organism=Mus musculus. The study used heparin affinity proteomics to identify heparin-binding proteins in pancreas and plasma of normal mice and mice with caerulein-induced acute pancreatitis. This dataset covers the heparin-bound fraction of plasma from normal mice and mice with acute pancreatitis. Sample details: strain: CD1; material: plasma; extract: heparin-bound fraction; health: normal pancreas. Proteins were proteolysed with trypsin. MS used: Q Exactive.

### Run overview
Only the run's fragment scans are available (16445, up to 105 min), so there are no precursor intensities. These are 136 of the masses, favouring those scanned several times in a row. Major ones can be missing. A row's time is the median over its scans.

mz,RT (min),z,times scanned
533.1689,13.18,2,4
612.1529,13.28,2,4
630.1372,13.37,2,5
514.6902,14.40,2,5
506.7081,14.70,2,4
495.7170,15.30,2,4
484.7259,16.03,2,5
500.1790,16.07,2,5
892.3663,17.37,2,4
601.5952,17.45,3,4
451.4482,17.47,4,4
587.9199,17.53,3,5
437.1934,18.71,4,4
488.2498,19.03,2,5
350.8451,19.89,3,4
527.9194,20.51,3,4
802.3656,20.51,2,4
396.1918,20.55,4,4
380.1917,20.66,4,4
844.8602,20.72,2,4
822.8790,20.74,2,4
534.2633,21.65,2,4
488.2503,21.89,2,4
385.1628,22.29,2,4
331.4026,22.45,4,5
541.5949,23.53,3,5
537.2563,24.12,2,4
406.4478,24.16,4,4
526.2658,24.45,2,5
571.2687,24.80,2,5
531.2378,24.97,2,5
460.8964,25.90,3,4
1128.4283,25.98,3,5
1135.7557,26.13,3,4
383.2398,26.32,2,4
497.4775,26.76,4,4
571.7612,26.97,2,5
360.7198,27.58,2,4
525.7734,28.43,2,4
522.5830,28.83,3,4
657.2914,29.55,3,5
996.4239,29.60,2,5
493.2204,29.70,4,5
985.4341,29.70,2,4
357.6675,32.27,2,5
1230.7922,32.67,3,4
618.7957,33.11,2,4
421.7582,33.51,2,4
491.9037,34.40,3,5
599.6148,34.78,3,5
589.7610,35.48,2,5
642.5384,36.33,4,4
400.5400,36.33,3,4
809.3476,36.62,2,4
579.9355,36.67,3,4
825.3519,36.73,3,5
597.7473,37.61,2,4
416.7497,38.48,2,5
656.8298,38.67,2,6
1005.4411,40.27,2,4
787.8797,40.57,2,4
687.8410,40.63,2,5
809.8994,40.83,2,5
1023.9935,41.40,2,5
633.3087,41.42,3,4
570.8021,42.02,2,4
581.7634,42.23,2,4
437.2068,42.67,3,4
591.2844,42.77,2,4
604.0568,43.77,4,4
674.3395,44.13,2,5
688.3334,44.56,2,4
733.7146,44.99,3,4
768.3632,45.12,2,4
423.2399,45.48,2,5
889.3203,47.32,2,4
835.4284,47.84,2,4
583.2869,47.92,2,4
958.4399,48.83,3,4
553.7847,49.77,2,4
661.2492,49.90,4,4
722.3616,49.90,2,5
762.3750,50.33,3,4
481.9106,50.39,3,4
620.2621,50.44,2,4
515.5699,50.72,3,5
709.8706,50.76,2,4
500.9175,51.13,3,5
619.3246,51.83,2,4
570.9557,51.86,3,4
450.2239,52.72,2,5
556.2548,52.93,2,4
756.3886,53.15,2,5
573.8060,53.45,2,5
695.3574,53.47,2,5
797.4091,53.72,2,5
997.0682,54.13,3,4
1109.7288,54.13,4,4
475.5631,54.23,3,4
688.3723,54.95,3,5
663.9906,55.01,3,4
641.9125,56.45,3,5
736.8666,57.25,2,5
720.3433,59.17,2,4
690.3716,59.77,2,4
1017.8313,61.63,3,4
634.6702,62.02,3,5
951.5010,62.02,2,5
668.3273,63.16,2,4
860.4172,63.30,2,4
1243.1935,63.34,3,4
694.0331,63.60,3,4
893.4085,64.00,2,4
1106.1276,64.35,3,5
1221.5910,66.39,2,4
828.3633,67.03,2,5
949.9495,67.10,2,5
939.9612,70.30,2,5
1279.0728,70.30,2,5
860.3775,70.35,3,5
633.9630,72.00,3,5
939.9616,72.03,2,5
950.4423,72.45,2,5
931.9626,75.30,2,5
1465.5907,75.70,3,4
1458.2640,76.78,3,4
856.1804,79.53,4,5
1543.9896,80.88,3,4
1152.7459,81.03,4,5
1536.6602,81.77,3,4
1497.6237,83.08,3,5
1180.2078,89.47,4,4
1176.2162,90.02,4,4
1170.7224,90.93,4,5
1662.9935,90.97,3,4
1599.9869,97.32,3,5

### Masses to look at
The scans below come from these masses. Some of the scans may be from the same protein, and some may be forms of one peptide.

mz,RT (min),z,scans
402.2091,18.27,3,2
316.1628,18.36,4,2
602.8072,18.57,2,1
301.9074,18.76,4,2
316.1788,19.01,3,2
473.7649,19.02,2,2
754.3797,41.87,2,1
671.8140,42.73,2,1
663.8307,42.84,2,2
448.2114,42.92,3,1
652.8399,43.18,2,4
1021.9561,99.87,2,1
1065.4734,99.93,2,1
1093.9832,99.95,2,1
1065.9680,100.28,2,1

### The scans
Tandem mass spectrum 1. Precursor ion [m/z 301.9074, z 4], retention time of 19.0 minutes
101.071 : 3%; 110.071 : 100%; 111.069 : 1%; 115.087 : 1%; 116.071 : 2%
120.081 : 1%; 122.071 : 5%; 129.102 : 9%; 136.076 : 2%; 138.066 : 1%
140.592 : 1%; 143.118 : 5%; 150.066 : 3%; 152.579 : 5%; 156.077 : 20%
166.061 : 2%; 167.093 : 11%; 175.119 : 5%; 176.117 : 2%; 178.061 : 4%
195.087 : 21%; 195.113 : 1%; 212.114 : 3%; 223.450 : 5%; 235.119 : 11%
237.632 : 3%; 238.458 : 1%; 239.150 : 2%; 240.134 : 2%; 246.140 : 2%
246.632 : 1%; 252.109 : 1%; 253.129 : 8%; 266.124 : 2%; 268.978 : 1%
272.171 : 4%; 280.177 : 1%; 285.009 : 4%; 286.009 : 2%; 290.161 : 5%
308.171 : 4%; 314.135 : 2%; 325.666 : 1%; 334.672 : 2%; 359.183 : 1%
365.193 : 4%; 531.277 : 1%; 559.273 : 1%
Sequence: HGLGHGHQKPH
Reliability: 0.99
Source protein: Kininogen-1 (Kng1, O08677)
Fragment assignments:
101.071 : 3% [imm Q]; 110.071 : 100% [imm H]; 111.069 : 1% [?]; 115.087 : 1% [?]; 116.071 : 2% [?]
120.081 : 1% [?]; 122.071 : 5% [?]; 129.102 : 9% [?]; 136.076 : 2% [?]; 138.066 : 1% [y1-H2O+]
140.592 : 1% [?]; 143.118 : 5% [?]; 150.066 : 3% [?]; 152.579 : 5% [?]; 156.077 : 20% [y1+]
166.061 : 2% [?]; 167.093 : 11% [a2+]; 175.119 : 5% [?]; 176.117 : 2% [?]; 178.061 : 4% [?]
195.087 : 21% [b2+]; 195.113 : 1% [?]; 212.114 : 3% [?]; 223.450 : 5% [?]; 235.119 : 11% [y2-H2O+]
237.632 : 3% [?]; 238.458 : 1% [?]; 239.150 : 2% [?]; 240.134 : 2% [?]; 246.140 : 2% [?]
246.632 : 1% [y4-NH3++]; 252.109 : 1% [int(GHG)]; 253.129 : 8% [y2+]; 266.124 : 2% [int(HQ)]; 268.978 : 1% [?]
272.171 : 4% [?]; 280.177 : 1% [a3+]; 285.009 : 4% [?]; 286.009 : 2% [?]; 290.161 : 5% [b3-H2O+]
308.171 : 4% [b3+]; 314.135 : 2% [?]; 325.666 : 1% [?]; 334.672 : 2% [?]; 359.183 : 1% [?]
365.193 : 4% [b4+]; 531.277 : 1% [a6+]; 559.273 : 1% [b6+]

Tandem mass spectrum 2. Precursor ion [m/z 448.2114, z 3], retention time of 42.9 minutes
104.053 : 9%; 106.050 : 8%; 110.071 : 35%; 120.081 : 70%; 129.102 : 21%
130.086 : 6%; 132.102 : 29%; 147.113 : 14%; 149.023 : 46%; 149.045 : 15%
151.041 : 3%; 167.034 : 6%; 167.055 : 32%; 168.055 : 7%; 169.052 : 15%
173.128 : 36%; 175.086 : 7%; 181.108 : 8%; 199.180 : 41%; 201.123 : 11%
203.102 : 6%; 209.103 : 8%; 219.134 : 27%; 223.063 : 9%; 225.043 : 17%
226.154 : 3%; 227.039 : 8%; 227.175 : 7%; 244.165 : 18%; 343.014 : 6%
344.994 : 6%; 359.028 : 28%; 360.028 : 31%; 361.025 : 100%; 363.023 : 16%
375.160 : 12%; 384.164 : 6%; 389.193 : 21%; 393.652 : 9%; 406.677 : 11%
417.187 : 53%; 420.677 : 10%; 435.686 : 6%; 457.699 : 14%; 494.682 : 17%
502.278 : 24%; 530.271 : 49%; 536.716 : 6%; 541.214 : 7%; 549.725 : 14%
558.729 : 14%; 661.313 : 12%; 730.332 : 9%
Sequence: LISDFPEATSPK + a calcium ion in place of two protons (+37.947 Da) (site open)
Reliability: 0.40
Source protein: Kininogen-1 (Kng1, O08677), if the peptide is right
Fragment assignments:
104.053 : 9% [?]; 106.050 : 8% [?]; 110.071 : 35% [?]; 120.081 : 70% [imm F]; 129.102 : 21% [y1-H2O+]
130.086 : 6% [y1-NH3+]; 132.102 : 29% [?]; 147.113 : 14% [y1+]; 149.023 : 46% [?]; 149.045 : 15% [?]
151.041 : 3% [?]; 167.034 : 6% [?]; 167.055 : 32% [?]; 168.055 : 7% [?]; 169.052 : 15% [?]
173.128 : 36% [?]; 175.086 : 7% [?]; 181.108 : 8% [?]; 199.180 : 41% [a2+]; 201.123 : 11% [?]
203.102 : 6% [?]; 209.103 : 8% [?]; 219.134 : 27% [?]; 223.063 : 9% [?]; 225.043 : 17% [?]
226.154 : 3% [y2-H2O+]; 227.039 : 8% [?]; 227.175 : 7% [b2+]; 244.165 : 18% [y2+]; 343.014 : 6% [?]
344.994 : 6% [?]; 359.028 : 28% [?]; 360.028 : 31% [?]; 361.025 : 100% [?]; 363.023 : 16% [?]
375.160 : 12% [y7-H2O++]; 384.164 : 6% [y7++]; 389.193 : 21% [?]; 393.652 : 9% [?]; 406.677 : 11% [?]
417.187 : 53% [?]; 420.677 : 10% [?]; 435.686 : 6% [?]; 457.699 : 14% [y8++]; 494.682 : 17% [?]
502.278 : 24% [?]; 530.271 : 49% [?]; 536.716 : 6% [?]; 541.214 : 7% [?]; 549.725 : 14% [y10-H2O++]
558.729 : 14% [y10++]; 661.313 : 12% [?]; 730.332 : 9% [?]

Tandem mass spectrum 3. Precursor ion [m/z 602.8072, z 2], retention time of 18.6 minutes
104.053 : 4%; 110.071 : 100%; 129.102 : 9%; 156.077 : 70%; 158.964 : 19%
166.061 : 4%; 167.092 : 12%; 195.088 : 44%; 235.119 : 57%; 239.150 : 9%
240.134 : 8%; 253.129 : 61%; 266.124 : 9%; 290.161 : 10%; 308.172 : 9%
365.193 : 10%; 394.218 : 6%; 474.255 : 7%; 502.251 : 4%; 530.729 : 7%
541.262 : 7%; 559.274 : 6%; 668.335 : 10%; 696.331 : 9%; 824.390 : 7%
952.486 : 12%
The same neutral mass as scan 1, in a different charge state and at about the same time. Recurring here: that scan's b2+, b3+, b4+, b6+, y1+ and y2+.
Sequence: HGLGHGHQKPH
Reliability: 0.99
Source protein: Kininogen-1 (Kng1, O08677)
Fragment assignments:
104.053 : 4% [?]; 110.071 : 100% [imm H]; 129.102 : 9% [?]; 156.077 : 70% [y1+]; 158.964 : 19% [?]
166.061 : 4% [?]; 167.092 : 12% [a2+]; 195.088 : 44% [b2+]; 235.119 : 57% [y2-H2O+]; 239.150 : 9% [?]
240.134 : 8% [?]; 253.129 : 61% [y2+]; 266.124 : 9% [int(HQ)]; 290.161 : 10% [b3-H2O+]; 308.172 : 9% [b3+]
365.193 : 10% [b4+]; 394.218 : 6% [int(HQK)]; 474.255 : 7% [a5+]; 502.251 : 4% [b5+]; 530.729 : 7% [?]
541.262 : 7% [b6-H2O+]; 559.274 : 6% [b6+]; 668.335 : 10% [a7+]; 696.331 : 9% [b7+]; 824.390 : 7% [b8+]
952.486 : 12% [b9+]

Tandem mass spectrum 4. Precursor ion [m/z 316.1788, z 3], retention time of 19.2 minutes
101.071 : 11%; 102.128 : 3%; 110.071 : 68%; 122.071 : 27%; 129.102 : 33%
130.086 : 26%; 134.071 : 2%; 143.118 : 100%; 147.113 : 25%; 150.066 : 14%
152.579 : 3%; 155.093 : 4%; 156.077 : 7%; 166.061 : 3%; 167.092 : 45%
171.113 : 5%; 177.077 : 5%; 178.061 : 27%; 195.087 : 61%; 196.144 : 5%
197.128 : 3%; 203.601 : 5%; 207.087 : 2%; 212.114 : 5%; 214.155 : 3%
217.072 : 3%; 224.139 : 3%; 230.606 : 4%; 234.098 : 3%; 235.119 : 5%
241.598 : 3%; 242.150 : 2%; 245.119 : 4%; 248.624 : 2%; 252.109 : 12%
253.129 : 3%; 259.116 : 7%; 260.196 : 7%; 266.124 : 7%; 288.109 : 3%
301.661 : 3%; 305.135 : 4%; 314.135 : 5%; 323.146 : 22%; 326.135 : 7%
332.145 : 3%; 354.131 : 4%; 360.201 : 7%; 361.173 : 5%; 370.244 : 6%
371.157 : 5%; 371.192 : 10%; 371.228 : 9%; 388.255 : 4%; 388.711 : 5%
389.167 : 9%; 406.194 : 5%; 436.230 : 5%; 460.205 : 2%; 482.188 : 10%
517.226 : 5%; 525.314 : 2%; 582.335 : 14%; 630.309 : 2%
Sequence: GLGHGHQLK
Reliability: 0.99
Source protein: Kininogen-1 (Kng1, O08677)
Fragment assignments:
101.071 : 11% [imm Q]; 102.128 : 3% [?]; 110.071 : 68% [imm H]; 122.071 : 27% [?]; 129.102 : 33% [y1-H2O+]
130.086 : 26% [y1-NH3+]; 134.071 : 2% [?]; 143.118 : 100% [a2+]; 147.113 : 25% [y1+]; 150.066 : 14% [?]
152.579 : 3% [?]; 155.093 : 4% [?]; 156.077 : 7% [?]; 166.061 : 3% [?]; 167.092 : 45% [?]
171.113 : 5% [b2+]; 177.077 : 5% [?]; 178.061 : 27% [?]; 195.087 : 61% [?]; 196.144 : 5% [?]
197.128 : 3% [?]; 203.601 : 5% [?]; 207.087 : 2% [?]; 212.114 : 5% [?]; 214.155 : 3% [?]
217.072 : 3% [?]; 224.139 : 3% [?]; 230.606 : 4% [?]; 234.098 : 3% [?]; 235.119 : 5% [?]
241.598 : 3% [?]; 242.150 : 2% [?]; 245.119 : 4% [?]; 248.624 : 2% [?]; 252.109 : 12% [int(GHG)]
253.129 : 3% [?]; 259.116 : 7% [?]; 260.196 : 7% [y2+]; 266.124 : 7% [?]; 288.109 : 3% [?]
301.661 : 3% [?]; 305.135 : 4% [?]; 314.135 : 5% [?]; 323.146 : 22% [int(GHQ)]; 326.135 : 7% [?]
332.145 : 3% [int(HGH)]; 354.131 : 4% [?]; 360.201 : 7% [y6++]; 361.173 : 5% [?]; 370.244 : 6% [y3-H2O+]
371.157 : 5% [?]; 371.192 : 10% [?]; 371.228 : 9% [y3-NH3+]; 388.255 : 4% [y3+]; 388.711 : 5% [y7++]
389.167 : 9% [int(GHGH)]; 406.194 : 5% [?]; 436.230 : 5% [int(GHQL)]; 460.205 : 2% [int(HGHQ)]; 482.188 : 10% [?]
517.226 : 5% [?]; 525.314 : 2% [y4+]; 582.335 : 14% [y5+]; 630.309 : 2% [?]

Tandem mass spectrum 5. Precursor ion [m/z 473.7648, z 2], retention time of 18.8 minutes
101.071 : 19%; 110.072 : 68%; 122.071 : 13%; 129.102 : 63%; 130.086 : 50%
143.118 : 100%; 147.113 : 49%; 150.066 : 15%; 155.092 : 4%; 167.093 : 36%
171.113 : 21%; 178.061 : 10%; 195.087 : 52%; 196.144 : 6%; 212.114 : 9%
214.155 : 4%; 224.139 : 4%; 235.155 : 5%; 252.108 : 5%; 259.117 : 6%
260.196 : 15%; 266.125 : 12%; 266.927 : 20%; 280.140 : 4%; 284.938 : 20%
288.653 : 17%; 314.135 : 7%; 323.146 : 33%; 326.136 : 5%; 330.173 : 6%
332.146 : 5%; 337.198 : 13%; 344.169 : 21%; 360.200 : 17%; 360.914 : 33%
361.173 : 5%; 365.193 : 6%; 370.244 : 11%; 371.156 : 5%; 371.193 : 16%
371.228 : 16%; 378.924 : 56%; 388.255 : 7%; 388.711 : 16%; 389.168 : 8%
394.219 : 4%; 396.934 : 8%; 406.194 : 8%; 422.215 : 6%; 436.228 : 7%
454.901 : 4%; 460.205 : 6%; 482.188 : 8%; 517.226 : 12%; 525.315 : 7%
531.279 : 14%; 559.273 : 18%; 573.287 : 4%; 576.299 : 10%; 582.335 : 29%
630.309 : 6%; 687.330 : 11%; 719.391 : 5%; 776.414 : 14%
Same neutral mass as scan 4, in a different charge state and at about the same time. The peaks in common include that scan's b2+, y1+, y2+, y3+, y4+, y5+, y6++ and y7++.
Sequence: GLGHGHQLK
Reliability: 0.99
Source protein: Kininogen-1 (Kng1, O08677)
Fragment assignments:
101.071 : 19% [imm Q]; 110.072 : 68% [imm H]; 122.071 : 13% [?]; 129.102 : 63% [y1-H2O+]; 130.086 : 50% [y1-NH3+]
143.118 : 100% [a2+]; 147.113 : 49% [y1+]; 150.066 : 15% [?]; 155.092 : 4% [?]; 167.093 : 36% [int(GH-CO)]
171.113 : 21% [b2+]; 178.061 : 10% [?]; 195.087 : 52% [int(GH)]; 196.144 : 6% [?]; 212.114 : 9% [?]
214.155 : 4% [?]; 224.139 : 4% [?]; 235.155 : 5% [?]; 252.108 : 5% [int(GHG)]; 259.117 : 6% [?]
260.196 : 15% [y2+]; 266.125 : 12% [int(HQ)]; 266.927 : 20% [?]; 280.140 : 4% [b6++]; 284.938 : 20% [?]
288.653 : 17% [?]; 314.135 : 7% [?]; 323.146 : 33% [int(GHQ)]; 326.136 : 5% [?]; 330.173 : 6% [?]
332.146 : 5% [int(HGH)]; 337.198 : 13% [a4+]; 344.169 : 21% [b7++]; 360.200 : 17% [y6++]; 360.914 : 33% [?]
361.173 : 5% [?]; 365.193 : 6% [b4+]; 370.244 : 11% [y3-H2O+]; 371.156 : 5% [?]; 371.193 : 16% [?]
371.228 : 16% [y3-NH3+]; 378.924 : 56% [?]; 388.255 : 7% [y3+]; 388.711 : 16% [y7++]; 389.168 : 8% [int(GHGH)]
394.219 : 4% [a5+]; 396.934 : 8% [?]; 406.194 : 8% [?]; 422.215 : 6% [b5+]; 436.228 : 7% [int(GHQL)]
454.901 : 4% [?]; 460.205 : 6% [int(HGHQ)]; 482.188 : 8% [?]; 517.226 : 12% [?]; 525.315 : 7% [y4+]
531.279 : 14% [a6+]; 559.273 : 18% [b6+]; 573.287 : 4% [?]; 576.299 : 10% [?]; 582.335 : 29% [y5+]
630.309 : 6% [?]; 687.330 : 11% [b7+]; 719.391 : 5% [y6+]; 776.414 : 14% [y7+]

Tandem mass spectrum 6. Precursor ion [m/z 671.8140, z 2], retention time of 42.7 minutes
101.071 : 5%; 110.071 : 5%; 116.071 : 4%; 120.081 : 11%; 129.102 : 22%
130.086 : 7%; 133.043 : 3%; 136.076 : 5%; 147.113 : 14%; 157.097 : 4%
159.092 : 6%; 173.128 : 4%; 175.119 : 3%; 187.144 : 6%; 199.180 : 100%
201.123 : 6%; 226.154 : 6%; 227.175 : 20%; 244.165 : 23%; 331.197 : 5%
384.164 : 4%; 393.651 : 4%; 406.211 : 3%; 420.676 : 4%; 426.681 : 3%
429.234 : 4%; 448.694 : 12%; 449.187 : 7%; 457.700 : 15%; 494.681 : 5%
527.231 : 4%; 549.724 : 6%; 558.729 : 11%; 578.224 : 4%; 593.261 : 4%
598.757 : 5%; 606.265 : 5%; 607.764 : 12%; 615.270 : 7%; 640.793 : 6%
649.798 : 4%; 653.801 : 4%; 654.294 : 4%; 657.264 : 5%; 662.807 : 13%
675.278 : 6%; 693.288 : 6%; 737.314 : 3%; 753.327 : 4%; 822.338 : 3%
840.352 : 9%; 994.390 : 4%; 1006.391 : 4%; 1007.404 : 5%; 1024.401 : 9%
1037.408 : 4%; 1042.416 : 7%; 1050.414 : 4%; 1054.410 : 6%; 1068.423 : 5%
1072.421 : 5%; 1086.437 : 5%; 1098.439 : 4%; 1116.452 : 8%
Sequence: LISDFPEATSPK, carrying a calcium ion in place of two protons (+37.947 Da) at an undetermined site
Reliability: 0.90
Source protein: Kininogen-1 (Kng1, O08677)
Fragment assignments:
101.071 : 5% [?]; 110.071 : 5% [?]; 116.071 : 4% [?]; 120.081 : 11% [imm F]; 129.102 : 22% [y1-H2O+]
130.086 : 7% [y1-NH3+]; 133.043 : 3% [?]; 136.076 : 5% [?]; 147.113 : 14% [y1+]; 157.097 : 4% [?]
159.092 : 6% [?]; 173.128 : 4% [int(IS-CO)]; 175.119 : 3% [?]; 187.144 : 6% [?]; 199.180 : 100% [a2+]
201.123 : 6% [int(IS)]; 226.154 : 6% [y2-H2O+]; 227.175 : 20% [b2+]; 244.165 : 23% [y2+]; 331.197 : 5% [y3+]
384.164 : 4% [y7++]; 393.651 : 4% [?]; 406.211 : 3% [?]; 420.676 : 4% [?]; 426.681 : 3% [?]
429.234 : 4% [b4+]; 448.694 : 12% [y8-H2O++]; 449.187 : 7% [y8-NH3++]; 457.700 : 15% [y8++]; 494.681 : 5% [?]
527.231 : 4% [?]; 549.724 : 6% [y10-H2O++]; 558.729 : 11% [y10++]; 578.224 : 4% [?]; 593.261 : 4% [?]
598.757 : 5% [?]; 606.265 : 5% [y11-H2O++]; 607.764 : 12% [?]; 615.270 : 7% [y11++]; 640.793 : 6% [?]
649.798 : 4% [?]; 653.801 : 4% [?]; 654.294 : 4% [?]; 657.264 : 5% [?]; 662.807 : 13% [p-H2O++]
675.278 : 6% [?]; 693.288 : 6% [?]; 737.314 : 3% [?]; 753.327 : 4% [?]; 822.338 : 3% [b7-H2O+]
840.352 : 9% [?]; 994.390 : 4% [?]; 1006.391 : 4% [?]; 1007.404 : 5% [?]; 1024.401 : 9% [?]
1037.408 : 4% [?]; 1042.416 : 7% [?]; 1050.414 : 4% [?]; 1054.410 : 6% [?]; 1068.423 : 5% [?]
1072.421 : 5% [?]; 1086.437 : 5% [?]; 1098.439 : 4% [y10-H2O+]; 1116.452 : 8% [y10+]

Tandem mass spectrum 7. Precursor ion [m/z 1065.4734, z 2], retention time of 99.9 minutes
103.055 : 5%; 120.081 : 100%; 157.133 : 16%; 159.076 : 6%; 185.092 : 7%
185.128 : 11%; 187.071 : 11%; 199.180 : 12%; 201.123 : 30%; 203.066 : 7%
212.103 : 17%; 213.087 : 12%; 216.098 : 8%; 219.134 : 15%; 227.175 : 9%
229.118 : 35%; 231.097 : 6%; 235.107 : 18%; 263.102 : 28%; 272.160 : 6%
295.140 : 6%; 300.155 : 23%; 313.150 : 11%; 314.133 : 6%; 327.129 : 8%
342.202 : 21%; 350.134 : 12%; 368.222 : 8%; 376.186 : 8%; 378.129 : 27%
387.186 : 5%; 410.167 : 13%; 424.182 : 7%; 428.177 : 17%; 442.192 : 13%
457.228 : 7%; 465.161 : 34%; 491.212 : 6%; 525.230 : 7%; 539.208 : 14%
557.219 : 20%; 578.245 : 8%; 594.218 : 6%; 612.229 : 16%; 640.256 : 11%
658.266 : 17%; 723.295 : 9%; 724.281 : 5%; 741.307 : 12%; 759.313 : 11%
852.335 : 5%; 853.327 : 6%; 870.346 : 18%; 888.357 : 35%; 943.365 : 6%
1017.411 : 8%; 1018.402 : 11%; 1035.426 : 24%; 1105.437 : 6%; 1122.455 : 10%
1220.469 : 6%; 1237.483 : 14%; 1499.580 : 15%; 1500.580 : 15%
Sequence: DPNTETTEFSDFDLLDALS
Reliability: 0.99
Source protein: Kininogen-1 (Kng1, O08677)
Fragment assignments:
103.055 : 5% [?]; 120.081 : 100% [imm F]; 157.133 : 16% [int(AL-CO)]; 159.076 : 6% [int(DA-CO)]; 185.092 : 7% [a2+]
185.128 : 11% [int(AL)]; 187.071 : 11% [int(DA)]; 199.180 : 12% [int(LL-CO)]; 201.123 : 30% [y2-H2O+]; 203.066 : 7% [int(SD)]
212.103 : 17% [int(PN)]; 213.087 : 12% [b2+]; 216.098 : 8% [int(NT)]; 219.134 : 15% [y2+]; 227.175 : 9% [int(LL)]
229.118 : 35% [int(DL)]; 231.097 : 6% [int(TE)]; 235.107 : 18% [int(FS)]; 263.102 : 28% [int(DF)]; 272.160 : 6% [y3-H2O+]
295.140 : 6% [int(PNT-H2O)]; 300.155 : 23% [int(LDA)]; 313.150 : 11% [int(PNT)]; 314.133 : 6% [?]; 327.129 : 8% [b3+]
342.202 : 21% [int(DLL)]; 350.134 : 12% [int(FSD)]; 368.222 : 8% [?]; 376.186 : 8% [int(FDL)]; 378.129 : 27% [int(DFD)]
387.186 : 5% [y4-H2O+]; 410.167 : 13% [b4-H2O+]; 424.182 : 7% [?]; 428.177 : 17% [b4+]; 442.192 : 13% [int(PNTE)]
457.228 : 7% [int(DLLD)]; 465.161 : 34% [int(SDFD)]; 491.212 : 6% [int(DFDL)]; 525.230 : 7% [?]; 539.208 : 14% [b5-H2O+]
557.219 : 20% [b5+]; 578.245 : 8% [?]; 594.218 : 6% [?]; 612.229 : 16% [?]; 640.256 : 11% [b6-H2O+]
658.266 : 17% [b6+]; 723.295 : 9% [?]; 724.281 : 5% [?]; 741.307 : 12% [b7-H2O+]; 759.313 : 11% [b7+]
852.335 : 5% [?]; 853.327 : 6% [?]; 870.346 : 18% [b8-H2O+]; 888.357 : 35% [b8+]; 943.365 : 6% [?]
1017.411 : 8% [b9-H2O+]; 1018.402 : 11% [b9-NH3+]; 1035.426 : 24% [b9+]; 1105.437 : 6% [b10-NH3+]; 1122.455 : 10% [b10+]
1220.469 : 6% [?]; 1237.483 : 14% [b11+]; 1499.580 : 15% [b13+]; 1500.580 : 15% [b13+ M+1]

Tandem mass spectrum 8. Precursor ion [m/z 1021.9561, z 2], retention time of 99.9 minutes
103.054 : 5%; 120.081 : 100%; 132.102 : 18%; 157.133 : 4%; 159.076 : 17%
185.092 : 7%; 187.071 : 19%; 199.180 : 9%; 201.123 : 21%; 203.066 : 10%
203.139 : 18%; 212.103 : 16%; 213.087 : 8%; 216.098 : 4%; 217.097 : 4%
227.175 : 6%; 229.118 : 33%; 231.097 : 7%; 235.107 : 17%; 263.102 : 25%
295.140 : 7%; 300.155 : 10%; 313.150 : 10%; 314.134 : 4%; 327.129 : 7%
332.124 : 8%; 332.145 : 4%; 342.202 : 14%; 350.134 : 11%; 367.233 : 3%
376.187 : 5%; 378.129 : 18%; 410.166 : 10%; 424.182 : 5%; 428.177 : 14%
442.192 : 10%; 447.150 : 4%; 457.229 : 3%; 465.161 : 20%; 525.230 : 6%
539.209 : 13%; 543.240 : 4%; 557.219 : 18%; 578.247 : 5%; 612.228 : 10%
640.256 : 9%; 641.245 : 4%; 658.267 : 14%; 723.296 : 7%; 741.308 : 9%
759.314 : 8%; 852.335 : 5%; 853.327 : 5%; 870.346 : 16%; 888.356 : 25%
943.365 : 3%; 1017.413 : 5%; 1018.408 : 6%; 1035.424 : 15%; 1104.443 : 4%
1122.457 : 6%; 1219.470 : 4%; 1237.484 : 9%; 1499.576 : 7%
Relative to scan 7, this peptide measures about 87.03 Da lighter. Shared peaks include scan 7's b5+, b6+, b7+, b8+, b9+, b10+, b11+ and b13+. Moved by the same mass: scan 7's y2+ to 132.102 (y1+ here).
Sequence: DPNTETTEFSDFDLLDAL
Reliability: 0.99
Source protein: Kininogen-1 (Kng1, O08677)
Fragment assignments:
103.054 : 5% [?]; 120.081 : 100% [imm F]; 132.102 : 18% [y1+]; 157.133 : 4% [?]; 159.076 : 17% [int(DA-CO)]
185.092 : 7% [a2+]; 187.071 : 19% [int(DA)]; 199.180 : 9% [int(LL-CO)]; 201.123 : 21% [int(DL-CO)]; 203.066 : 10% [int(SD)]
203.139 : 18% [y2+]; 212.103 : 16% [int(PN)]; 213.087 : 8% [b2+]; 216.098 : 4% [int(NT)]; 217.097 : 4% [int(FS-H2O)]
227.175 : 6% [int(LL)]; 229.118 : 33% [int(DL)]; 231.097 : 7% [int(TE)]; 235.107 : 17% [int(FS)]; 263.102 : 25% [int(DF)]
295.140 : 7% [int(PNT-H2O)]; 300.155 : 10% [y3-H2O+]; 313.150 : 10% [int(PNT)]; 314.134 : 4% [int(TET-H2O)]; 327.129 : 7% [b3+]
332.124 : 8% [int(FSD-H2O)]; 332.145 : 4% [int(TET)]; 342.202 : 14% [int(DLL)]; 350.134 : 11% [int(FSD)]; 367.233 : 3% [?]
376.187 : 5% [int(FDL)]; 378.129 : 18% [int(DFD)]; 410.166 : 10% [b4-H2O+]; 424.182 : 5% [?]; 428.177 : 14% [b4+]
442.192 : 10% [int(PNTE)]; 447.150 : 4% [?]; 457.229 : 3% [int(DLLD)]; 465.161 : 20% [int(SDFD)]; 525.230 : 6% [?]
539.209 : 13% [b5-H2O+]; 543.240 : 4% [int(PNTET)]; 557.219 : 18% [b5+]; 578.247 : 5% [?]; 612.228 : 10% [?]
640.256 : 9% [b6-H2O+]; 641.245 : 4% [b6-NH3+]; 658.267 : 14% [b6+]; 723.296 : 7% [?]; 741.308 : 9% [b7-H2O+]
759.314 : 8% [b7+]; 852.335 : 5% [?]; 853.327 : 5% [?]; 870.346 : 16% [b8-H2O+]; 888.356 : 25% [b8+]
943.365 : 3% [?]; 1017.413 : 5% [b9-H2O+]; 1018.408 : 6% [b9-H2O+ M+1]; 1035.424 : 15% [b9+]; 1104.443 : 4% [b10-H2O+]
1122.457 : 6% [b10+]; 1219.470 : 4% [b11-H2O+]; 1237.484 : 9% [b11+]; 1499.576 : 7% [b13+]

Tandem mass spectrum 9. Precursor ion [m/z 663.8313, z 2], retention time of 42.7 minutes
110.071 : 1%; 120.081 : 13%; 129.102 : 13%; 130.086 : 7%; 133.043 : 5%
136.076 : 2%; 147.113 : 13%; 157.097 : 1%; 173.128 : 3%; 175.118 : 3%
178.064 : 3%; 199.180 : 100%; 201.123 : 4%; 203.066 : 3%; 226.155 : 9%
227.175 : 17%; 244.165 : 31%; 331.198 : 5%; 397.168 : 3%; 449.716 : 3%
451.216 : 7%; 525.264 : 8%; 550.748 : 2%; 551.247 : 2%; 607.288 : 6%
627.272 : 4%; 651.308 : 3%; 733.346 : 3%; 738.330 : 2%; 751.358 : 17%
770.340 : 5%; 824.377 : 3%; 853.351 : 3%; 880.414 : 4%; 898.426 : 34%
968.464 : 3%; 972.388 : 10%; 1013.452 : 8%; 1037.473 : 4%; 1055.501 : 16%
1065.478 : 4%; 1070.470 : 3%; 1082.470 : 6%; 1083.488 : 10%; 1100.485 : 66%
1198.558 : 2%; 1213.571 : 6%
Against scan 6, the neutral mass is about 15.97 Da lighter. The peaks in common include scan 6's b2+, y1+, y2+ and y3+. Moved by the same mass, divided by the ion's charge: scan 6's y8++ to 449.716, y10+ to 1100.485, y10++ to 550.748, y11++ to 607.288.
Sequence: LISDFPEATSPK with a sodium ion in place of a proton (+21.982 Da) (unlocalised)
Reliability: 0.90
Source protein: Kininogen-1 (Kng1, O08677)
Fragment assignments:
110.071 : 1% [?]; 120.081 : 13% [imm F]; 129.102 : 13% [y1-H2O+]; 130.086 : 7% [y1-NH3+]; 133.043 : 5% [?]
136.076 : 2% [?]; 147.113 : 13% [y1+]; 157.097 : 1% [?]; 173.128 : 3% [int(IS-CO)]; 175.118 : 3% [?]
178.064 : 3% [?]; 199.180 : 100% [a2+]; 201.123 : 4% [int(IS)]; 203.066 : 3% [int(SD)]; 226.155 : 9% [y2-H2O+]
227.175 : 17% [b2+]; 244.165 : 31% [y2+]; 331.198 : 5% [y3+]; 397.168 : 3% [?]; 449.716 : 3% [y8++]
451.216 : 7% [?]; 525.264 : 8% [?]; 550.748 : 2% [y10++]; 551.247 : 2% [y10++ M+1]; 607.288 : 6% [y11++]
627.272 : 4% [?]; 651.308 : 3% [?]; 733.346 : 3% [y7-H2O+]; 738.330 : 2% [?]; 751.358 : 17% [y7+]
770.340 : 5% [?]; 824.377 : 3% [b7+]; 853.351 : 3% [?]; 880.414 : 4% [y8-H2O+]; 898.426 : 34% [y8+]
968.464 : 3% [?]; 972.388 : 10% [?]; 1013.452 : 8% [y9+]; 1037.473 : 4% [?]; 1055.501 : 16% [a10+]
1065.478 : 4% [b10-H2O+]; 1070.470 : 3% [?]; 1082.470 : 6% [y10-H2O+]; 1083.488 : 10% [b10+]; 1100.485 : 66% [y10+]
1198.558 : 2% [?]; 1213.571 : 6% [y11+]

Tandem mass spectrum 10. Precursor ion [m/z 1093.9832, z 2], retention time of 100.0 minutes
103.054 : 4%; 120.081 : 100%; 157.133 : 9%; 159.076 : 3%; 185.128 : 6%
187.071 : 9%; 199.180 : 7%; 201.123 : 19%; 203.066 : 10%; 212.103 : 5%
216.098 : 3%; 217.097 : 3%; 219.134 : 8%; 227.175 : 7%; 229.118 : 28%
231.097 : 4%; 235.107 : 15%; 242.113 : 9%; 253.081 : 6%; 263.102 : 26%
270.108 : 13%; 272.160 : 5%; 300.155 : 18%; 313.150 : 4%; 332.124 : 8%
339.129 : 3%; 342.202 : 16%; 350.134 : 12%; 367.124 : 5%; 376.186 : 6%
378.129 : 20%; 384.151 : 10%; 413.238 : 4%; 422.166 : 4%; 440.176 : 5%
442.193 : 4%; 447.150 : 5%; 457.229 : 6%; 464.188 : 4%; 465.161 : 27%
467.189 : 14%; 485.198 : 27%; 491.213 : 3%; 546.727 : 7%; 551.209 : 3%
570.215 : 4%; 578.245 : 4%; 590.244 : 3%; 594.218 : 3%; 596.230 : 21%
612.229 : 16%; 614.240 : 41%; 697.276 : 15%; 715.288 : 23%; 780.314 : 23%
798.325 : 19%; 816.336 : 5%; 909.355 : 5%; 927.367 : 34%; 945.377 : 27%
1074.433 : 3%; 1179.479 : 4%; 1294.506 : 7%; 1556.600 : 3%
Against scan 7, the neutral mass is about 57.02 Da heavier. Recurring here: that scan's y2+. Moved by the same mass: that scan's b2+ to 270.108, b3+ to 384.151, b4+ to 485.198, b5+ to 614.240, b6+ to 715.288.
Sequence: (cam)-DPNTETTEFSDFDLLDALS
Reliability: 0.75
Source protein: Kininogen-1 (Kng1, O08677), if the peptide is right
Fragment assignments:
103.054 : 4% [?]; 120.081 : 100% [imm F]; 157.133 : 9% [int(AL-CO)]; 159.076 : 3% [int(DA-CO)]; 185.128 : 6% [int(AL)]
187.071 : 9% [int(DA)]; 199.180 : 7% [int(LL-CO)]; 201.123 : 19% [y2-H2O+]; 203.066 : 10% [int(SD)]; 212.103 : 5% [int(PN)]
216.098 : 3% [int(NT)]; 217.097 : 3% [int(FS-H2O)]; 219.134 : 8% [y2+]; 227.175 : 7% [int(LL)]; 229.118 : 28% [int(DL)]
231.097 : 4% [int(TE)]; 235.107 : 15% [int(FS)]; 242.113 : 9% [a2+]; 253.081 : 6% [?]; 263.102 : 26% [int(DF)]
270.108 : 13% [b2+]; 272.160 : 5% [y3-H2O+]; 300.155 : 18% [int(LDA)]; 313.150 : 4% [int(PNT)]; 332.124 : 8% [int(FSD-H2O)]
339.129 : 3% [?]; 342.202 : 16% [int(DLL)]; 350.134 : 12% [int(FSD)]; 367.124 : 5% [b3-NH3+]; 376.186 : 6% [int(FDL)]
378.129 : 20% [int(DFD)]; 384.151 : 10% [b3+]; 413.238 : 4% [int(LLDA)]; 422.166 : 4% [?]; 440.176 : 5% [?]
442.193 : 4% [int(PNTE)]; 447.150 : 5% [?]; 457.229 : 6% [int(DLLD)]; 464.188 : 4% [?]; 465.161 : 27% [int(SDFD)]
467.189 : 14% [b4-H2O+]; 485.198 : 27% [b4+]; 491.213 : 3% [int(DFDL)]; 546.727 : 7% [?]; 551.209 : 3% [?]
570.215 : 4% [?]; 578.245 : 4% [?]; 590.244 : 3% [?]; 594.218 : 3% [?]; 596.230 : 21% [b5-H2O+]
612.229 : 16% [?]; 614.240 : 41% [b5+]; 697.276 : 15% [b6-H2O+]; 715.288 : 23% [b6+]; 780.314 : 23% [?]
798.325 : 19% [b7-H2O+]; 816.336 : 5% [b7+]; 909.355 : 5% [?]; 927.367 : 34% [b8-H2O+]; 945.377 : 27% [b8+]
1074.433 : 3% [b9-H2O+]; 1179.479 : 4% [b10+]; 1294.506 : 7% [b11+]; 1556.600 : 3% [b13+]

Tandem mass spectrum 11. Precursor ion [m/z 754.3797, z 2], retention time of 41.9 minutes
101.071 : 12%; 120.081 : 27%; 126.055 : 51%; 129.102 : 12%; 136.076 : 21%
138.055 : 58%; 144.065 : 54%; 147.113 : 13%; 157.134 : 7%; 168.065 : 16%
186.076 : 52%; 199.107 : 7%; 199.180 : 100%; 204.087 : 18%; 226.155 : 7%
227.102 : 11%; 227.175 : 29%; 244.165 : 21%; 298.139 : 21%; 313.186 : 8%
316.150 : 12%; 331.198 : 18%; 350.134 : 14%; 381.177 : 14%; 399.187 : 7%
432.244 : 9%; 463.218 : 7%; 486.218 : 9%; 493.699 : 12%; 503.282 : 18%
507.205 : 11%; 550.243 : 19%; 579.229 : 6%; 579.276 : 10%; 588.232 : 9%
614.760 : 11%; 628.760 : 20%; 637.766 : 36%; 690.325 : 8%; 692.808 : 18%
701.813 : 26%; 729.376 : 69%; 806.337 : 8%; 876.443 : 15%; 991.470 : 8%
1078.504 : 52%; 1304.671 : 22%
Sequence: LISDFPEATSPK, carrying O-linked sugar of composition HexNAc1 (+203.079 Da) at an undetermined site
Reliability: 0.90
Source protein: Kininogen-1 (Kng1, O08677)
Fragment assignments:
101.071 : 12% [?]; 120.081 : 27% [imm F]; 126.055 : 51% [?]; 129.102 : 12% [y1-H2O+]; 136.076 : 21% [?]
138.055 : 58% [HexNAc fragment oxonium]; 144.065 : 54% [HexNAc fragment oxonium]; 147.113 : 13% [y1+]; 157.134 : 7% [?]; 168.065 : 16% [HexNAc-2H2O oxonium]
186.076 : 52% [HexNAc-H2O oxonium]; 199.107 : 7% [int(PE-CO)]; 199.180 : 100% [a2+]; 204.087 : 18% [HexNAc oxonium]; 226.155 : 7% [y2-H2O+]
227.102 : 11% [int(PE)]; 227.175 : 29% [b2+]; 244.165 : 21% [y2+]; 298.139 : 21% [int(PEA)]; 313.186 : 8% [y3-H2O+]
316.150 : 12% [int(ISD)]; 331.198 : 18% [y3+]; 350.134 : 14% [int(SDF)]; 381.177 : 14% [?]; 399.187 : 7% [int(PEAT)]
432.244 : 9% [y4+]; 463.218 : 7% [int(ISDF)]; 486.218 : 9% [int(PEATS)]; 493.699 : 12% [?]; 503.282 : 18% [y5+]
507.205 : 11% [?]; 550.243 : 19% [?]; 579.229 : 6% [?]; 579.276 : 10% [?]; 588.232 : 9% [?]
614.760 : 11% [?]; 628.760 : 20% [?]; 637.766 : 36% [?]; 690.325 : 8% [?]; 692.808 : 18% [?]
701.813 : 26% [?]; 729.376 : 69% [y7+]; 806.337 : 8% [?]; 876.443 : 15% [y8+]; 991.470 : 8% [y9+]
1078.504 : 52% [y10+]; 1304.671 : 22% [Y0+]

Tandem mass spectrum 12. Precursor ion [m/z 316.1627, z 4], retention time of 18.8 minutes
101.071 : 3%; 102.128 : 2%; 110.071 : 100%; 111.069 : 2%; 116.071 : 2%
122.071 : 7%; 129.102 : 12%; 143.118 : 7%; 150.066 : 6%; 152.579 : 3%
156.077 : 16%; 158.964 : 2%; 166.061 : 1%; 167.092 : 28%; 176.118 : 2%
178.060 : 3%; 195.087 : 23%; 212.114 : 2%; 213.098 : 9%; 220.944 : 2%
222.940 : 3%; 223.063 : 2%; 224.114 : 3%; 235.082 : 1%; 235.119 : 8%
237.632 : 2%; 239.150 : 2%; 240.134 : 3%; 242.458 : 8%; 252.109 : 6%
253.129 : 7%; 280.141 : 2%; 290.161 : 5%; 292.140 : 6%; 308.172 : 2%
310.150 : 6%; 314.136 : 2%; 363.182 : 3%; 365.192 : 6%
Relative to scan 1, the neutral mass is about 57.02 Da heavier. Recurring here: scan 1's b2+, b3+ and b4+. Moved by the same mass: that scan's y1+ to 213.098 (y2+ here), y2+ to 310.150 (y3+ here).
Sequence: HGLGHGHQKPHG
Reliability: 0.99
Source protein: Kininogen-1 (Kng1, O08677)
Fragment assignments:
101.071 : 3% [imm Q]; 102.128 : 2% [?]; 110.071 : 100% [imm H]; 111.069 : 2% [?]; 116.071 : 2% [?]
122.071 : 7% [?]; 129.102 : 12% [?]; 143.118 : 7% [?]; 150.066 : 6% [?]; 152.579 : 3% [?]
156.077 : 16% [?]; 158.964 : 2% [?]; 166.061 : 1% [?]; 167.092 : 28% [a2+]; 176.118 : 2% [?]
178.060 : 3% [?]; 195.087 : 23% [b2+]; 212.114 : 2% [?]; 213.098 : 9% [y2+]; 220.944 : 2% [?]
222.940 : 3% [?]; 223.063 : 2% [?]; 224.114 : 3% [?]; 235.082 : 1% [?]; 235.119 : 8% [int(PH)]
237.632 : 2% [?]; 239.150 : 2% [?]; 240.134 : 3% [?]; 242.458 : 8% [?]; 252.109 : 6% [int(GHG)]
253.129 : 7% [?]; 280.141 : 2% [b6++]; 290.161 : 5% [b3-H2O+]; 292.140 : 6% [y3-H2O+]; 308.172 : 2% [b3+]
310.150 : 6% [y3+]; 314.136 : 2% [?]; 363.182 : 3% [?]; 365.192 : 6% [b4+]

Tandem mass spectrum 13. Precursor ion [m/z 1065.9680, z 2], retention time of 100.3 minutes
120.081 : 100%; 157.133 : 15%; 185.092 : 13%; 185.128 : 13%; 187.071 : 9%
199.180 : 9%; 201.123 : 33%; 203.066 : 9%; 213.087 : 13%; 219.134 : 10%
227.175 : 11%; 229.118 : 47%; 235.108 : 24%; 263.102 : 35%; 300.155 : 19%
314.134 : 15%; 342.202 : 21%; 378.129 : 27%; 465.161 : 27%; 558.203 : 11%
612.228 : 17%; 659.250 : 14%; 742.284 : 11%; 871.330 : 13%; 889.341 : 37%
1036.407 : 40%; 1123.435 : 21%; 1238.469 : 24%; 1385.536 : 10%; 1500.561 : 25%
Relative to scan 7, the neutral mass is about 0.99 Da heavier. Recurring here: that scan's b2+ and y2+. Shifted by that mass: that scan's b5+ to 558.203, b6+ to 659.250, b8+ to 889.341, b9+ to 1036.407, b10+ to 1123.435.
Sequence: DPN(deam)TETTEFSDFDLLDALS
Reliability: 0.95
Source protein: Kininogen-1 (Kng1, O08677)
Fragment assignments:
120.081 : 100% [imm F]; 157.133 : 15% [int(AL-CO)]; 185.092 : 13% [a2+]; 185.128 : 13% [int(AL)]; 187.071 : 9% [int(DA)]
199.180 : 9% [int(LL-CO)]; 201.123 : 33% [y2-H2O+]; 203.066 : 9% [int(SD)]; 213.087 : 13% [b2+]; 219.134 : 10% [y2+]
227.175 : 11% [int(LL)]; 229.118 : 47% [int(DL)]; 235.108 : 24% [int(FS)]; 263.102 : 35% [int(DF)]; 300.155 : 19% [int(LDA)]
314.134 : 15% [int(PN(deam)T)]; 342.202 : 21% [int(DLL)]; 378.129 : 27% [int(DFD)]; 465.161 : 27% [int(SDFD)]; 558.203 : 11% [b5+]
612.228 : 17% [?]; 659.250 : 14% [b6+]; 742.284 : 11% [b7-H2O+]; 871.330 : 13% [b8-H2O+]; 889.341 : 37% [b8+]
1036.407 : 40% [b9+]; 1123.435 : 21% [b10+]; 1238.469 : 24% [b11+]; 1385.536 : 10% [b12+]; 1500.561 : 25% [b13+]

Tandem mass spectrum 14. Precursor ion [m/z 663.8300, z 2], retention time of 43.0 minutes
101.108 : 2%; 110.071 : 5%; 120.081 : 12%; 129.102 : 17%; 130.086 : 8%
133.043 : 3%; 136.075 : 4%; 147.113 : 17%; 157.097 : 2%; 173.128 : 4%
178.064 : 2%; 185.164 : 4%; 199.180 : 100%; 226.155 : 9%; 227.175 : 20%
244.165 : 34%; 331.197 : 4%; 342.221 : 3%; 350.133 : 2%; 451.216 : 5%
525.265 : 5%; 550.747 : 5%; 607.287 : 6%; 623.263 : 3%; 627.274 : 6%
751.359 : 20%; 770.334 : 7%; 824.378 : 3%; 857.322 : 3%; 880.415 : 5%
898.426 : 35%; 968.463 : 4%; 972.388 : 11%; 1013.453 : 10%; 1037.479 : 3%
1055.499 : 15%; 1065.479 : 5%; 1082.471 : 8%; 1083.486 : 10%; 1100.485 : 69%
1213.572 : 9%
Same precursor as scan 9 and at about the same time. The peaks in common include scan 9's y3+, y7+, y8+, y9+, y10+, y10++, y11+ and y11++.
Sequence: LISDFPEATSPK, carrying a sodium ion in place of a proton (+21.982 Da) at an undetermined site
Reliability: 0.90
Source protein: Kininogen-1 (Kng1, O08677)
Fragment assignments:
101.108 : 2% [imm K]; 110.071 : 5% [?]; 120.081 : 12% [imm F]; 129.102 : 17% [y1-H2O+]; 130.086 : 8% [y1-NH3+]
133.043 : 3% [?]; 136.075 : 4% [?]; 147.113 : 17% [y1+]; 157.097 : 2% [?]; 173.128 : 4% [?]
178.064 : 2% [?]; 185.164 : 4% [?]; 199.180 : 100% [a2+]; 226.155 : 9% [y2-H2O+]; 227.175 : 20% [b2+]
244.165 : 34% [y2+]; 331.197 : 4% [y3+]; 342.221 : 3% [?]; 350.133 : 2% [int(SDF)]; 451.216 : 5% [?]
525.265 : 5% [?]; 550.747 : 5% [y10++]; 607.287 : 6% [y11++]; 623.263 : 3% [?]; 627.274 : 6% [?]
751.359 : 20% [y7+]; 770.334 : 7% [?]; 824.378 : 3% [b7+]; 857.322 : 3% [?]; 880.415 : 5% [y8-H2O+]
898.426 : 35% [y8+]; 968.463 : 4% [?]; 972.388 : 11% [?]; 1013.453 : 10% [y9+]; 1037.479 : 3% [?]
1055.499 : 15% [a10+]; 1065.479 : 5% [b10-H2O+]; 1082.471 : 8% [y10-H2O+]; 1083.486 : 10% [b10+]; 1100.485 : 69% [y10+]
1213.572 : 9% [y11+]

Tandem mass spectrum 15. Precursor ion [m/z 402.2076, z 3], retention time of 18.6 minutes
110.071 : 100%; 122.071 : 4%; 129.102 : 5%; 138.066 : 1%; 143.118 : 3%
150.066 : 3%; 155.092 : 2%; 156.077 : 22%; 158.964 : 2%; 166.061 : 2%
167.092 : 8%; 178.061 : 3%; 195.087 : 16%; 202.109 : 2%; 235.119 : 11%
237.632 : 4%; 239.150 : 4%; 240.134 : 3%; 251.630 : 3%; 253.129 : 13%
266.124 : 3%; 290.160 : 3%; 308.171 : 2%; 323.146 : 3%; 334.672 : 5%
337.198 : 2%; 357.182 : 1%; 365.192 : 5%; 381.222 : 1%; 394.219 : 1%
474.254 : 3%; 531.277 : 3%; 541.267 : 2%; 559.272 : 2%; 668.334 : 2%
Same neutral mass as scan 1, at another charge and at about the same time. The peaks in common include scan 1's b2+, b3+, b4+, b6+, y1+ and y2+.
Sequence: HGLGHGHQKPH
Reliability: 0.99
Source protein: Kininogen-1 (Kng1, O08677)
Fragment assignments:
110.071 : 100% [imm H]; 122.071 : 4% [?]; 129.102 : 5% [?]; 138.066 : 1% [y1-H2O+]; 143.118 : 3% [?]
150.066 : 3% [?]; 155.092 : 2% [?]; 156.077 : 22% [y1+]; 158.964 : 2% [?]; 166.061 : 2% [?]
167.092 : 8% [a2+]; 178.061 : 3% [?]; 195.087 : 16% [b2+]; 202.109 : 2% [?]; 235.119 : 11% [y2-H2O+]
237.632 : 4% [?]; 239.150 : 4% [?]; 240.134 : 3% [?]; 251.630 : 3% [b5++]; 253.129 : 13% [y2+]
266.124 : 3% [int(HQ)]; 290.160 : 3% [b3-H2O+]; 308.171 : 2% [b3+]; 323.146 : 3% [int(GHQ)]; 334.672 : 5% [?]
337.198 : 2% [a4+]; 357.182 : 1% [?]; 365.192 : 5% [b4+]; 381.222 : 1% [y3+]; 394.219 : 1% [int(HQK)]
474.254 : 3% [?]; 531.277 : 3% [a6+]; 541.267 : 2% [b6-H2O+]; 559.272 : 2% [b6+]; 668.334 : 2% [?]

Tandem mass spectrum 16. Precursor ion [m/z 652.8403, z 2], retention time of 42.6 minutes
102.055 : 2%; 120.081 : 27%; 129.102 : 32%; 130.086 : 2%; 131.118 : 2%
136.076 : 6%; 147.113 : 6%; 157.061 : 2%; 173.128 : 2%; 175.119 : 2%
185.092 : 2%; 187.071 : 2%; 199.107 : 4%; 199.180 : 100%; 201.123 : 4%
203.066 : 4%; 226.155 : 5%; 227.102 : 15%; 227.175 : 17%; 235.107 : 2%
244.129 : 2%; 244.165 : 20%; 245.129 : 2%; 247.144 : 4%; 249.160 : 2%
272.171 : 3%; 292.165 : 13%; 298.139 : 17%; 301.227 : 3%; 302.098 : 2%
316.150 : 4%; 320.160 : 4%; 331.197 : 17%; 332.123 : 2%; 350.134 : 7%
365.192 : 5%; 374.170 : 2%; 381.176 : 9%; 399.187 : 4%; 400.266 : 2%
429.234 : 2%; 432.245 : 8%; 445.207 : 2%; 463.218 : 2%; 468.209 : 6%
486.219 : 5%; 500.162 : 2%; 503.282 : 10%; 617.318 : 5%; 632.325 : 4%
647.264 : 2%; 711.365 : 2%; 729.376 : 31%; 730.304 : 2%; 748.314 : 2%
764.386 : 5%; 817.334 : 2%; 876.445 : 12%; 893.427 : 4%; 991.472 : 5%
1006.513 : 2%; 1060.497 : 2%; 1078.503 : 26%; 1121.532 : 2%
Compared with scan 14, the neutral mass is about 21.98 Da lighter. Recurring here: scan 14's b2+, y1+, y2+ and y3+. Moved by the same mass: scan 14's y7+ to 729.376, y8+ to 876.445, y9+ to 991.472, y10+ to 1078.503.
Sequence: LISDFPEATSPK
Reliability: 0.99
Source protein: Kininogen-1 (Kng1, O08677)
Fragment assignments:
102.055 : 2% [imm E]; 120.081 : 27% [imm F]; 129.102 : 32% [y1-H2O+]; 130.086 : 2% [y1-NH3+]; 131.118 : 2% [?]
136.076 : 6% [?]; 147.113 : 6% [y1+]; 157.061 : 2% [?]; 173.128 : 2% [int(IS-CO)]; 175.119 : 2% [?]
185.092 : 2% [int(SP)]; 187.071 : 2% [?]; 199.107 : 4% [int(PE-CO)]; 199.180 : 100% [a2+]; 201.123 : 4% [int(IS)]
203.066 : 4% [int(SD)]; 226.155 : 5% [y2-H2O+]; 227.102 : 15% [int(PE)]; 227.175 : 17% [b2+]; 235.107 : 2% [?]
244.129 : 2% [?]; 244.165 : 20% [y2+]; 245.129 : 2% [int(FP)]; 247.144 : 4% [?]; 249.160 : 2% [?]
272.171 : 3% [?]; 292.165 : 13% [?]; 298.139 : 17% [int(PEA)]; 301.227 : 3% [?]; 302.098 : 2% [?]
316.150 : 4% [int(ISD)]; 320.160 : 4% [?]; 331.197 : 17% [y3+]; 332.123 : 2% [int(SDF-H2O)]; 350.134 : 7% [int(SDF)]
365.192 : 5% [y7++]; 374.170 : 2% [int(FPE)]; 381.176 : 9% [?]; 399.187 : 4% [int(PEAT)]; 400.266 : 2% [?]
429.234 : 2% [b4+]; 432.245 : 8% [y4+]; 445.207 : 2% [int(FPEA)]; 463.218 : 2% [int(ISDF)]; 468.209 : 6% [?]
486.219 : 5% [int(PEATS)]; 500.162 : 2% [?]; 503.282 : 10% [y5+]; 617.318 : 5% [?]; 632.325 : 4% [y6+]
647.264 : 2% [?]; 711.365 : 2% [y7-H2O+]; 729.376 : 31% [y7+]; 730.304 : 2% [?]; 748.314 : 2% [?]
764.386 : 5% [?]; 817.334 : 2% [?]; 876.445 : 12% [y8+]; 893.427 : 4% [?]; 991.472 : 5% [y9+]
1006.513 : 2% [?]; 1060.497 : 2% [y10-H2O+]; 1078.503 : 26% [y10+]; 1121.532 : 2% [?]

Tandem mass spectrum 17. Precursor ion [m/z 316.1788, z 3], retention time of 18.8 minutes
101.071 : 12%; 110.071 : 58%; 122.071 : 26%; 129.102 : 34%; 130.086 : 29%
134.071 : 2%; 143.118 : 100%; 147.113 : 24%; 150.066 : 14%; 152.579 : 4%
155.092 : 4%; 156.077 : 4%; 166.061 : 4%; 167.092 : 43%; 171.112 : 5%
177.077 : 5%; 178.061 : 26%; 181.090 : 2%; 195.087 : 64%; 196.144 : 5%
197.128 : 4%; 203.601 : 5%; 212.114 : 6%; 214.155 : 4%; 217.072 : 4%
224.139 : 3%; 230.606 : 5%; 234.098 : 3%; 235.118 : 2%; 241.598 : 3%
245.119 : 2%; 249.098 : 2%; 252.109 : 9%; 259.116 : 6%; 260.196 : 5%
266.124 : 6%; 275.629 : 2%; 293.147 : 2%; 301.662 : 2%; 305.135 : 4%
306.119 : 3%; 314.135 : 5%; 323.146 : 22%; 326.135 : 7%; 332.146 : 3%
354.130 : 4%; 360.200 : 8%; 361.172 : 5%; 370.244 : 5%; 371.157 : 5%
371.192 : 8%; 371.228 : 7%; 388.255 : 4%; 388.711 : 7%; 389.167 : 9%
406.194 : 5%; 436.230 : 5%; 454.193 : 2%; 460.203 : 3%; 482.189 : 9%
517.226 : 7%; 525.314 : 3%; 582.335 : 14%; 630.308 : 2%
Same precursor as scan 4 and at about the same time. The peaks in common include that scan's b2+, y1+, y2+, y3+, y4+, y5+, y6++ and y7++.
Sequence: GLGHGHQLK
Reliability: 0.99
Source protein: Kininogen-1 (Kng1, O08677)
Fragment assignments:
101.071 : 12% [imm Q]; 110.071 : 58% [imm H]; 122.071 : 26% [?]; 129.102 : 34% [y1-H2O+]; 130.086 : 29% [y1-NH3+]
134.071 : 2% [?]; 143.118 : 100% [a2+]; 147.113 : 24% [y1+]; 150.066 : 14% [?]; 152.579 : 4% [?]
155.092 : 4% [?]; 156.077 : 4% [?]; 166.061 : 4% [?]; 167.092 : 43% [?]; 171.112 : 5% [b2+]
177.077 : 5% [?]; 178.061 : 26% [?]; 181.090 : 2% [?]; 195.087 : 64% [?]; 196.144 : 5% [?]
197.128 : 4% [?]; 203.601 : 5% [?]; 212.114 : 6% [?]; 214.155 : 4% [?]; 217.072 : 4% [?]
224.139 : 3% [?]; 230.606 : 5% [?]; 234.098 : 3% [?]; 235.118 : 2% [?]; 241.598 : 3% [?]
245.119 : 2% [?]; 249.098 : 2% [?]; 252.109 : 9% [int(GHG)]; 259.116 : 6% [?]; 260.196 : 5% [y2+]
266.124 : 6% [?]; 275.629 : 2% [?]; 293.147 : 2% [?]; 301.662 : 2% [?]; 305.135 : 4% [?]
306.119 : 3% [?]; 314.135 : 5% [?]; 323.146 : 22% [int(GHQ)]; 326.135 : 7% [?]; 332.146 : 3% [int(HGH)]
354.130 : 4% [?]; 360.200 : 8% [y6++]; 361.172 : 5% [?]; 370.244 : 5% [y3-H2O+]; 371.157 : 5% [?]
371.192 : 8% [?]; 371.228 : 7% [y3-NH3+]; 388.255 : 4% [y3+]; 388.711 : 7% [y7++]; 389.167 : 9% [int(GHGH)]
406.194 : 5% [?]; 436.230 : 5% [int(GHQL)]; 454.193 : 2% [?]; 460.203 : 3% [int(HGHQ)]; 482.189 : 9% [?]
517.226 : 7% [?]; 525.314 : 3% [y4+]; 582.335 : 14% [y5+]; 630.308 : 2% [?]

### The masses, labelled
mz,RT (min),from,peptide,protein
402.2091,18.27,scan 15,HGLGHGHQKPH,Kng1
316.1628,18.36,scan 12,HGLGHGHQKPHG,Kng1
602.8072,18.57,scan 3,HGLGHGHQKPH,Kng1
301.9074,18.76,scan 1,HGLGHGHQKPH,Kng1
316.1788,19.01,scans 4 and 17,GLGHGHQLK,Kng1
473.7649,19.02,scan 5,GLGHGHQLK,Kng1
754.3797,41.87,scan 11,"LISDFPEATSPK plus O-linked sugar of composition HexNAc1 (+203.079 Da), site not determined",Kng1
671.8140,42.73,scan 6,LISDFPEATSPK + a calcium ion in place of two protons (+37.947 Da) (site open),Kng1
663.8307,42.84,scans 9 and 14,LISDFPEATSPK with a sodium ion in place of a proton (+21.982 Da) (unlocalised),Kng1
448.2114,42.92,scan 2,"LISDFPEATSPK, carrying a calcium ion in place of two protons (+37.947 Da) at an undetermined site (only a guess)","Kng1, if the peptide is right"
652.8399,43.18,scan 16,LISDFPEATSPK,Kng1
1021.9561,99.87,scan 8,DPNTETTEFSDFDLLDAL,Kng1
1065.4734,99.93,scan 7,DPNTETTEFSDFDLLDALS,Kng1
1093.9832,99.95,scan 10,(cam)-DPNTETTEFSDFDLLDALS (uncertain),"Kng1, if the peptide is right"
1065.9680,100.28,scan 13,DPN(deam)TETTEFSDFDLLDALS,Kng1

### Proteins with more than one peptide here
- Scans 1, 3, 4, 5, 6, 7, 8, 9, 11, 12, 13, 14, 15, 16 and 17: 6 peptides of Kininogen-1 (Kng1, O08677). These scans cover residues 456-475, 619-630 and 643-661 of its 661 residues. Scans 2 and 10 may belong here too.